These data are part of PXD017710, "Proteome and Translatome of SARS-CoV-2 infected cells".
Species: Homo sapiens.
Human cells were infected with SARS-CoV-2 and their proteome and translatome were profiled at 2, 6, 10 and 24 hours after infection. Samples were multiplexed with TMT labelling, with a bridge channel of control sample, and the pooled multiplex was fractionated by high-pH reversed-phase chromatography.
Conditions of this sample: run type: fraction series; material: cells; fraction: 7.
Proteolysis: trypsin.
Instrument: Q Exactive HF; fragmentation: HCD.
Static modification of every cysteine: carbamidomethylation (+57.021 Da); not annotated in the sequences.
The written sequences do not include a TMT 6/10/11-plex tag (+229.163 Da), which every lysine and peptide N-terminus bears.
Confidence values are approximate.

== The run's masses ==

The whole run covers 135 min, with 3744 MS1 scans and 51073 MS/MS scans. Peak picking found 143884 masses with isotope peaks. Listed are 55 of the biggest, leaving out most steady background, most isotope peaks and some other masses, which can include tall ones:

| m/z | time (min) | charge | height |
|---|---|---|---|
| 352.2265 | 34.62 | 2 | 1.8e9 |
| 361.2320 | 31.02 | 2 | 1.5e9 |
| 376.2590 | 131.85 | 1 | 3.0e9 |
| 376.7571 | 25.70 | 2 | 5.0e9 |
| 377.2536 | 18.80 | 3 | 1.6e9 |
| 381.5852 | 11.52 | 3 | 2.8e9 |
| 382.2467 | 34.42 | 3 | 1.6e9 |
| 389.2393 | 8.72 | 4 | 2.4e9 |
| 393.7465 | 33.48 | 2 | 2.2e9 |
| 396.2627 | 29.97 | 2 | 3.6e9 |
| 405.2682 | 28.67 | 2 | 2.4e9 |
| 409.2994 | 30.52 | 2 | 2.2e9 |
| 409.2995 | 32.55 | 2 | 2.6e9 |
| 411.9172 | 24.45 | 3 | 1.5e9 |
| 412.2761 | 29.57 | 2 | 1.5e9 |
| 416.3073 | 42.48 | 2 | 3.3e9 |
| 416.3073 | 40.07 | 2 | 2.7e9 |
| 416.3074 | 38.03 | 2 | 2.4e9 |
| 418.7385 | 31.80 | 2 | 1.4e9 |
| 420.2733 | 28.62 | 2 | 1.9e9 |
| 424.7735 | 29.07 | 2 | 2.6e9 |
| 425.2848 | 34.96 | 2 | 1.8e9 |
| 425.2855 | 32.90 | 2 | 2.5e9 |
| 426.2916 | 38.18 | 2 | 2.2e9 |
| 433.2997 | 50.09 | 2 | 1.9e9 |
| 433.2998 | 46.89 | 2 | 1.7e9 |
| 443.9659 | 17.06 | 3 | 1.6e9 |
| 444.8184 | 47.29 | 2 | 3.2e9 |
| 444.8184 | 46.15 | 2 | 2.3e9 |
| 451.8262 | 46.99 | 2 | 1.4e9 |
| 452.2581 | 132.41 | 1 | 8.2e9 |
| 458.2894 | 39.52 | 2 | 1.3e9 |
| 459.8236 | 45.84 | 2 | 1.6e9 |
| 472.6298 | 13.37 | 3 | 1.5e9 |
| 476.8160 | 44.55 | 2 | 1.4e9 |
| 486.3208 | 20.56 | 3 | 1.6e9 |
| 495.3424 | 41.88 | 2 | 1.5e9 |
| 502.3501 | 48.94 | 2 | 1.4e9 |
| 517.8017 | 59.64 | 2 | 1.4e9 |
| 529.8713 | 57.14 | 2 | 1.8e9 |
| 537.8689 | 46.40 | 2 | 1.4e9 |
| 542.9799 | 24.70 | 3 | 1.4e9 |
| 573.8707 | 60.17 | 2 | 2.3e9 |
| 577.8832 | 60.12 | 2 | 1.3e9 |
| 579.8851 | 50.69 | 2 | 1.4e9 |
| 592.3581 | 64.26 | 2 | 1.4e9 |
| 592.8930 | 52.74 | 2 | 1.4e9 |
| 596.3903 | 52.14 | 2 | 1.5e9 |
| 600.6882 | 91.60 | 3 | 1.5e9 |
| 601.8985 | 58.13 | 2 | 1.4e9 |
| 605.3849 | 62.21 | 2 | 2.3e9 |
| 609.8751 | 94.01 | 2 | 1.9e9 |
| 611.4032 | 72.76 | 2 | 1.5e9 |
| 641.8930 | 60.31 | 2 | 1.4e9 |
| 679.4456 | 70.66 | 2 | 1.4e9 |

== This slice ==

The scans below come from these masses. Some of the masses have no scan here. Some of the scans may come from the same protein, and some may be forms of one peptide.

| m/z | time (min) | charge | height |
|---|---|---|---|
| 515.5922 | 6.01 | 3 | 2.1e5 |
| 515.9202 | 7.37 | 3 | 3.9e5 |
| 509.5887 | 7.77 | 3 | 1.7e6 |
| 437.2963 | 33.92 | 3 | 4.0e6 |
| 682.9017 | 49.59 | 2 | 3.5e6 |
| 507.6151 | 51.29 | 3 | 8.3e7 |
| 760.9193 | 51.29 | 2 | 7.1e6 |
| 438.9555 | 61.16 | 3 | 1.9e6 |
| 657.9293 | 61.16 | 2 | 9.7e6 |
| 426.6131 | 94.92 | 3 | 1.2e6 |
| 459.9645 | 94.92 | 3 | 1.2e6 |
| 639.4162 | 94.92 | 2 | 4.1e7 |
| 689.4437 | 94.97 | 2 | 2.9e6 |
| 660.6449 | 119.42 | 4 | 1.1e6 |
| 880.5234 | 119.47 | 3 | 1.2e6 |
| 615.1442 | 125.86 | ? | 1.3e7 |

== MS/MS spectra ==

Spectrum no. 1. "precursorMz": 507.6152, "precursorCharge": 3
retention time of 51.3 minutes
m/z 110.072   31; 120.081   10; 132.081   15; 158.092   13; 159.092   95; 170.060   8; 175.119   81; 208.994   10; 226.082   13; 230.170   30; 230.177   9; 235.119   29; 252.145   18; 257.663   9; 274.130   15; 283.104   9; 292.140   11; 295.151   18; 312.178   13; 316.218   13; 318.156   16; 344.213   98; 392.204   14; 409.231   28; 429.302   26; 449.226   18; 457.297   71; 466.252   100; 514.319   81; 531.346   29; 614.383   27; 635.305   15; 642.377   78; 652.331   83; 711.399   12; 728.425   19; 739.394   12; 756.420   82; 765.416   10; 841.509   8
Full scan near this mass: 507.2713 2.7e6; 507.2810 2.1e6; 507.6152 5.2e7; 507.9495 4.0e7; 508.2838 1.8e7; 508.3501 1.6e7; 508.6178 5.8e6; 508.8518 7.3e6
Sequence: NLGQNLWGPHR, high
Source protein: Protein RCC2 (RCC2, Q9P258)
Peak identities: 175.12 is y1; 312.18 is y2; 409.23 is y3; 466.25 is y4; 652.33 is y5; 765.42 is y6; 344.21 is b1; 457.30 is b2; 514.32 is b3; 642.38 is b4; 756.42 is b5; 158.09 is y1-NH3; 295.15 is y2-NH3; 392.20 is y3-NH3; 449.23 is y4-NH3; 635.31 is y5-NH3; 318.16 is y5-NH3 2+; 739.39 is b5-NH3; 316.22 is a1; 429.30 is a2; 614.38 is a4; 728.43 is a5; 235.12 is internal-PH; 292.14 is internal-GPH; 110.07 is immonium H; 159.09 is immonium W; 230.17 is whole tag

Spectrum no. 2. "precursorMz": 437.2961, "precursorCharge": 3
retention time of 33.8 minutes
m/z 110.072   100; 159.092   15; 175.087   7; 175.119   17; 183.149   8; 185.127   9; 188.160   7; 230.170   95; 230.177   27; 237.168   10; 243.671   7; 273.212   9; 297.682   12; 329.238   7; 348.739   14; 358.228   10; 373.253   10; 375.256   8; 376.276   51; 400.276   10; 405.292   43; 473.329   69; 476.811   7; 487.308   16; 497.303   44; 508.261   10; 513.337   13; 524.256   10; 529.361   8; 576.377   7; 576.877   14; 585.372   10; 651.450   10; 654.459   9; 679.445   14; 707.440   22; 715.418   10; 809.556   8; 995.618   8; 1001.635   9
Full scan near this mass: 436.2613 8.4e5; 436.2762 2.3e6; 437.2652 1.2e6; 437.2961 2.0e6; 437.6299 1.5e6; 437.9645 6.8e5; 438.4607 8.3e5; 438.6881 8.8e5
Sequence: QRPLLPK, fairly high
Source protein: MYND-type zinc finger-containing chromatin reader ZMYND8 (ZMYND8, Q9ULU4)
Peak identities: 376.28 is y1; 473.33 is y2; 237.17 is y2 2+; 358.23 is b1; 497.30 is b2-NH3; 297.68 is b3-NH3 2+; 707.44 is b4-NH3; 230.17 is whole tag

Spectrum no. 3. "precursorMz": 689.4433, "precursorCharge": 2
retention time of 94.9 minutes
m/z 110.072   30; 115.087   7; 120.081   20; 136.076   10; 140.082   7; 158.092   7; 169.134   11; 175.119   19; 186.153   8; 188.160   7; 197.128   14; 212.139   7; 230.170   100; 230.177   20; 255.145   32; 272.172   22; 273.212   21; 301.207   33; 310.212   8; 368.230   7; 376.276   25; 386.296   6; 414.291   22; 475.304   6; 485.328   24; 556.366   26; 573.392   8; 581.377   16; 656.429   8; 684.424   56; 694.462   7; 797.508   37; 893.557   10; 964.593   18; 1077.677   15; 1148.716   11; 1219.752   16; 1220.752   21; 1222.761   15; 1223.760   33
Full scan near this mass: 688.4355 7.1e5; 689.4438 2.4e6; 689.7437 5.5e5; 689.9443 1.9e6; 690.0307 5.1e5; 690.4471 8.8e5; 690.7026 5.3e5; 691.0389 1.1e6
Sequence: ALAAQLPVLPR, high
Source protein: Oxaloacetate tautomerase FAHD2A, mitochondrial (FAHD2A, Q96GK7)
Peak identities: 175.12 is y1; 272.17 is y2; 581.38 is y5; 694.46 is y6; 893.56 is y8; 964.59 is y9; 1077.68 is y10; 301.21 is b1; 414.29 is b2; 485.33 is b3; 556.37 is b4; 684.42 is b5; 797.51 is b6; 158.09 is y1-NH3; 255.15 is y2-NH3; 368.23 is y3-NH3; 273.21 is a1; 386.30 is a2; 656.43 is a5; 169.13 is internal-PV-CO; 197.13 is internal-PV; 310.21 is internal-LPV; 230.17 is whole tag

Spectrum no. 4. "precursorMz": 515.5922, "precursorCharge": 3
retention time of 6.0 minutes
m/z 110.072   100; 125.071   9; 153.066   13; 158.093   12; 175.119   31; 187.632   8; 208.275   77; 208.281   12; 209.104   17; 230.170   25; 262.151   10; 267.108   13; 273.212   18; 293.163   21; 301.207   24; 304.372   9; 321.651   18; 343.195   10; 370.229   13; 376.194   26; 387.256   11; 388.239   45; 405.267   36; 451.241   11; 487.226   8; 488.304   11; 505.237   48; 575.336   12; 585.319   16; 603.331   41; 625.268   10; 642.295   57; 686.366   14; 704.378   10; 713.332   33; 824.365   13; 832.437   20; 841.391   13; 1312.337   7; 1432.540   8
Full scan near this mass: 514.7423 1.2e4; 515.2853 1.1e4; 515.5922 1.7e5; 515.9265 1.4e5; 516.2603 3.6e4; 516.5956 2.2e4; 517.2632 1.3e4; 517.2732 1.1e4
Sequence: ASQSTQAHENSR, high
Source protein: Coronin-7 (CORO7, P57737)
Peak identities: 175.12 is y1; 262.15 is y2; 376.19 is y3; 505.24 is y4; 642.30 is y5; 321.65 is y5 2+; 713.33 is y6; 841.39 is y7; 301.21 is b1; 388.24 is b2; 603.33 is b4; 704.38 is b5; 832.44 is b6; 158.09 is y1-NH3; 487.23 is y4-H2O; 625.27 is y5-NH3; 824.37 is y7-NH3; 370.23 is b2-H2O; 585.32 is b4-H2O; 686.37 is b5-H2O; 273.21 is a1; 488.30 is a3; 575.34 is a4; 209.10 is internal-AH; 267.11 is internal-HE; 110.07 is immonium H; 230.17 is whole tag

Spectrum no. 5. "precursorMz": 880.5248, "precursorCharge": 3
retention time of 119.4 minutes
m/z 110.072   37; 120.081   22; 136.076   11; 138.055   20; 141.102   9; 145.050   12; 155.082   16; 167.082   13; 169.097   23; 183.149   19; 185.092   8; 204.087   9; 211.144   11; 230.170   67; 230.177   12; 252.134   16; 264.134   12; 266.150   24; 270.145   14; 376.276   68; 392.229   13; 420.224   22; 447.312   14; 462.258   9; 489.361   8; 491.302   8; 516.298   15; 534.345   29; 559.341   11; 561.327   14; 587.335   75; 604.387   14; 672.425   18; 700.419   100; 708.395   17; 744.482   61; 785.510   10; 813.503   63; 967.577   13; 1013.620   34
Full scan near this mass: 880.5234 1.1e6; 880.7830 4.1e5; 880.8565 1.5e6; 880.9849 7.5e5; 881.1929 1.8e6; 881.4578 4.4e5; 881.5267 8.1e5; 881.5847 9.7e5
Sequence: AGGTALLPGPPAPSPLPATPLSAK, fairly high
Source protein: Rho guanine nucleotide exchange factor 18 (ARHGEF18, Q6ZSZ5)
Peak identities: 376.28 is y1; 447.31 is y2; 534.35 is y3; 744.48 is y5; 1013.62 is y8; 516.30 is b4; 587.34 is b5; 700.42 is b6; 813.50 is b7; 967.58 is b9; 559.34 is a5; 672.43 is a6; 785.51 is a7; 141.10 is internal-PA-CO; 155.08 is internal-PG; 167.08 is internal-PS-H2O; 169.10 is internal-PA; 183.15 is internal-LP-CO; 185.09 is internal-PS; 211.14 is internal-LP; 252.13 is internal-PGP; 266.15 is internal-PPA; 270.15 is internal-PAT; 420.22 is internal-PGPPA; 230.17 is whole tag

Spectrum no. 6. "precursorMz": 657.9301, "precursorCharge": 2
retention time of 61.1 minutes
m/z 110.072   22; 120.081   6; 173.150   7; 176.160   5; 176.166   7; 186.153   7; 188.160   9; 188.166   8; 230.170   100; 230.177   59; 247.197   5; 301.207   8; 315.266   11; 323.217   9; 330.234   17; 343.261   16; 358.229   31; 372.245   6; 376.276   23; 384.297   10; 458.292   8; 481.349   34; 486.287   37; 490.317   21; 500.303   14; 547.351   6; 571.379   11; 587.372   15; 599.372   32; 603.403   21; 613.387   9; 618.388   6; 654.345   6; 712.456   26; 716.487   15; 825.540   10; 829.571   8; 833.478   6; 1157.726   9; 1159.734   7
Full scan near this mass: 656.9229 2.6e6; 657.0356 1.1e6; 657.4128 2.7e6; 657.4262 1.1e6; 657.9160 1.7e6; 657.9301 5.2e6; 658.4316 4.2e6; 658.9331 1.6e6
Sequence: QQLLLNK, high
Source protein: Rho guanine nucleotide exchange factor 18 (ARHGEF18, Q6ZSZ5) (or a close relative)
Peak identities: 376.28 is y1; 490.32 is y2; 603.40 is y3; 716.49 is y4; 829.57 is y5; 358.23 is b1; 486.29 is b2; 599.37 is b3; 712.46 is b4; 825.54 is b5; 330.23 is a1; 458.29 is a2; 571.38 is a3; 230.17 is whole tag

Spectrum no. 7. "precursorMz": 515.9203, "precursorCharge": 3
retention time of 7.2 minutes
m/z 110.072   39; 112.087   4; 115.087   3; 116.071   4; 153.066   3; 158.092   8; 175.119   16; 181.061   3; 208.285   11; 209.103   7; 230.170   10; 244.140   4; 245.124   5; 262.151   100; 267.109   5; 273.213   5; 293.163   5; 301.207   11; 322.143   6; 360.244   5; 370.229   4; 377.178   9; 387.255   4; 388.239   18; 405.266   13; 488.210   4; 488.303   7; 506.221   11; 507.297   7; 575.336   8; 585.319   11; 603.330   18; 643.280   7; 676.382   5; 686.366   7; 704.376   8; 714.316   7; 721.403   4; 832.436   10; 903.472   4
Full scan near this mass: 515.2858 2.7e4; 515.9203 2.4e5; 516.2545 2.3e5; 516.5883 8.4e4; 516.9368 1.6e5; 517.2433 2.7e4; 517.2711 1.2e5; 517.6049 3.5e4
Compared with scan 4, the neutral mass is about 0.98 Da heavier. Shared peaks include that scan's b1, b2, b4, b5, b6, y1 and y2. Moved by the same mass, divided by the ion's charge: scan 4's y3 to 377.18, y4 to 506.22, y5 to 643.28, y5 2+ to 322.14, y6 to 714.32.
Sequence: ASQSTQAHEN[Deamidated]SR, high
Source protein: Coronin-7 (CORO7, P57737)
Peak identities: 175.12 is y1; 262.15 is y2; 377.18 is y3; 506.22 is y4; 643.28 is y5; 322.14 is y5 2+; 714.32 is y6; 301.21 is b1; 388.24 is b2; 603.33 is b4; 704.38 is b5; 832.44 is b6; 903.47 is b7; 158.09 is y1-NH3; 244.14 is y2-H2O; 245.12 is y2-NH3; 488.21 is y4-H2O; 370.23 is b2-H2O; 585.32 is b4-H2O; 686.37 is b5-H2O; 273.21 is a1; 360.24 is a2; 488.30 is a3; 575.34 is a4; 676.38 is a5; 209.10 is internal-AH; 267.11 is internal-HE; 110.07 is immonium H; 112.09 is immonium R-NH3; 230.17 is whole tag

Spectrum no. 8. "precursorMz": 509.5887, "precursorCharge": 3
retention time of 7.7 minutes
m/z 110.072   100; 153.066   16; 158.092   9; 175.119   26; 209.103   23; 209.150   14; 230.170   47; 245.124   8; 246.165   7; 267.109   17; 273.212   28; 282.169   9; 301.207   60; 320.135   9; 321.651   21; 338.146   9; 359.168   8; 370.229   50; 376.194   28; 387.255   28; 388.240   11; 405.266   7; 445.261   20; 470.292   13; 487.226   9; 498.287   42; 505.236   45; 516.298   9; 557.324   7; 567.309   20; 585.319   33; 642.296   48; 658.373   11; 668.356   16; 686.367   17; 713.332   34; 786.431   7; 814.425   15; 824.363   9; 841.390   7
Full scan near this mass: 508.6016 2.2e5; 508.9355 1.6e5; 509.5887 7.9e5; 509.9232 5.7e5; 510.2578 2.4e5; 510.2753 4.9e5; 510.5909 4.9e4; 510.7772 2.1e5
Sequence: no reliable match

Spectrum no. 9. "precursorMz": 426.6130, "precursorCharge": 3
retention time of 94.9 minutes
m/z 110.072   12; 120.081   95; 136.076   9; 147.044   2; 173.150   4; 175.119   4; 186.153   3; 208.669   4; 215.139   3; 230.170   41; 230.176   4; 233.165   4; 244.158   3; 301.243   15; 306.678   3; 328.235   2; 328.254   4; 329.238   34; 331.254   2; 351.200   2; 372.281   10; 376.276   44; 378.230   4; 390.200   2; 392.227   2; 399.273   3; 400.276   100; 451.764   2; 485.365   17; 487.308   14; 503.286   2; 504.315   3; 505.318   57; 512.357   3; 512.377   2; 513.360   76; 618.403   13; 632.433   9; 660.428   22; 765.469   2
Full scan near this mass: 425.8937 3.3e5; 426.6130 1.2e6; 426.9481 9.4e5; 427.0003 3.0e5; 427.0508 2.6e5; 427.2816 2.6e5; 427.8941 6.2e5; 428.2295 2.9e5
Sequence: VAIFIEK, high
Source protein: Protein RCC2 (RCC2, Q9P258)
Peak identities: 376.28 is y1; 505.32 is y2; 618.40 is y3; 765.47 is y4; 329.24 is b1; 400.28 is b2; 513.36 is b3; 660.43 is b4; 487.31 is y2-H2O; 244.16 is y2-H2O 2+; 301.24 is a1; 372.28 is a2; 485.37 is a3; 632.43 is a4; 390.20 is internal-FIE; 503.29 is internal-IFIE; 120.08 is immonium F; 230.17 is whole tag

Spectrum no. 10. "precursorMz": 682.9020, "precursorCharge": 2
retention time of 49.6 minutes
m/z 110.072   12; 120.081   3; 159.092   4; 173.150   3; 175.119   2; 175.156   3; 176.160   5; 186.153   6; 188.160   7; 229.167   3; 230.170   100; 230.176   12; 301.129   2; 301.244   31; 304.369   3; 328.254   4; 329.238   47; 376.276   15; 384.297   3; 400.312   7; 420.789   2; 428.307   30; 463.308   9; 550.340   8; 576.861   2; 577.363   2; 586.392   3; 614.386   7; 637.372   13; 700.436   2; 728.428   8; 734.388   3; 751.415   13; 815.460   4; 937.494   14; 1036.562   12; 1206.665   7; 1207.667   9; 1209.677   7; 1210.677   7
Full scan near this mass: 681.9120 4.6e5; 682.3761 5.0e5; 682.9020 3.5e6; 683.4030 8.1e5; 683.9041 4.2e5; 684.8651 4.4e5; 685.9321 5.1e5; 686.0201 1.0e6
Sequence: VVWNSSSK, high
Source protein: MYND-type zinc finger-containing chromatin reader ZMYND8 (ZMYND8, Q9ULU4)
Peak identities: 376.28 is y1; 463.31 is y2; 550.34 is y3; 637.37 is y4; 751.42 is y5; 937.49 is y6; 1036.56 is y7; 329.24 is b1; 428.31 is b2; 614.39 is b3; 728.43 is b4; 815.46 is b5; 734.39 is y5-NH3; 301.24 is a1; 400.31 is a2; 586.39 is a3; 700.44 is a4; 301.13 is internal-WN; 159.09 is immonium W; 230.17 is whole tag

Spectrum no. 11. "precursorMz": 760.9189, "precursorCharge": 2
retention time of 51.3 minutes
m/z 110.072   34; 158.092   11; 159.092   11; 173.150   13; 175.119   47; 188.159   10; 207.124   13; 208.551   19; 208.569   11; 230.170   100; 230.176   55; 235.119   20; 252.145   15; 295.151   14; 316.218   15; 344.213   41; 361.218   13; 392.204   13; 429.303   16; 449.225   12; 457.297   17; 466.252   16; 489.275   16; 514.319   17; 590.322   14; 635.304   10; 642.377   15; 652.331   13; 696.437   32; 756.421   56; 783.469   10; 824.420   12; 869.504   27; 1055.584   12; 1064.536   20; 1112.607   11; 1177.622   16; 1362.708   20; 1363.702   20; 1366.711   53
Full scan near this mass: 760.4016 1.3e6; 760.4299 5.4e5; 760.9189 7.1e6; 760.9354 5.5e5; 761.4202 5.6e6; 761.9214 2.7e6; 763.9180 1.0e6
Same neutral mass as scan 1, in a different charge state and at about the same time. The peaks in common include that scan's b1, b2, b3, b4, b5, y1, y4 and y5.
Sequence: NLGQNLWGPHR, high
Source protein: Protein RCC2 (RCC2, Q9P258)
Peak identities: 175.12 is y1; 466.25 is y4; 652.33 is y5; 1064.54 is y9; 1177.62 is y10; 344.21 is b1; 457.30 is b2; 514.32 is b3; 642.38 is b4; 756.42 is b5; 869.50 is b6; 1055.58 is b7; 1112.61 is b8; 158.09 is y1-NH3; 295.15 is y2-NH3; 392.20 is y3-NH3; 449.23 is y4-NH3; 635.30 is y5-NH3; 316.22 is a1; 429.30 is a2; 207.12 is internal-PH-CO; 235.12 is internal-PH; 110.07 is immonium H; 159.09 is immonium W; 230.17 is whole tag

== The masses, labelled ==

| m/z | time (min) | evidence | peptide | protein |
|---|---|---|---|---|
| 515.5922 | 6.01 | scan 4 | ASQSTQAHENSR | CORO7 |
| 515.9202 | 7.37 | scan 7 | ASQSTQAHEN[Deamidated]SR | CORO7 |
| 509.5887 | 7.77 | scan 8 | not assigned | - |
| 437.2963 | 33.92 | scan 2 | QRPLLPK | ZMYND8 |
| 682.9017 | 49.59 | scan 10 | VVWNSSSK | ZMYND8 |
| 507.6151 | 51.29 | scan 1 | NLGQNLWGPHR | RCC2 |
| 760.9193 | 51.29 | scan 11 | NLGQNLWGPHR | RCC2 |
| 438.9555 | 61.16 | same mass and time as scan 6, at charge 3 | QQLLLNK | ARHGEF18 (or a close relative) |
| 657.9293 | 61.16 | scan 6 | QQLLLNK | ARHGEF18 (or a close relative) |
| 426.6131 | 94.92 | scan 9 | VAIFIEK | RCC2 |
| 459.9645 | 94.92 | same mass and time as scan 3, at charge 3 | ALAAQLPVLPR | FAHD2A |
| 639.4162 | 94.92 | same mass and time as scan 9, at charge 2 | VAIFIEK | RCC2 |
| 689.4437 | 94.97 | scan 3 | ALAAQLPVLPR | FAHD2A |
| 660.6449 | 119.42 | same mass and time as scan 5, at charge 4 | AGGTALLPGPPAPSPLPATPLSAK | ARHGEF18 |
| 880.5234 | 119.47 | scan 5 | AGGTALLPGPPAPSPLPATPLSAK | ARHGEF18 |
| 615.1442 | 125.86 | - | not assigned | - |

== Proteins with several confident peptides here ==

- Scans 1, 9 and 11: 2 peptides of Protein RCC2 (RCC2, Q9P258). These scans cover residues 131-141 and 312-318 of its 522 residues.
- Scans 2 and 10: 2 peptides of MYND-type zinc finger-containing chromatin reader ZMYND8 (ZMYND8, Q9ULU4). These scans cover residues 802-808 and 817-824 of its 1186 residues.
- Scans 5 and 6: 2 peptides of Rho guanine nucleotide exchange factor 18 (ARHGEF18, Q6ZSZ5). These scans cover residues 1269-1275 and 1327-1350 of its 1361 residues. 1 of the peptides could also come from a close relative.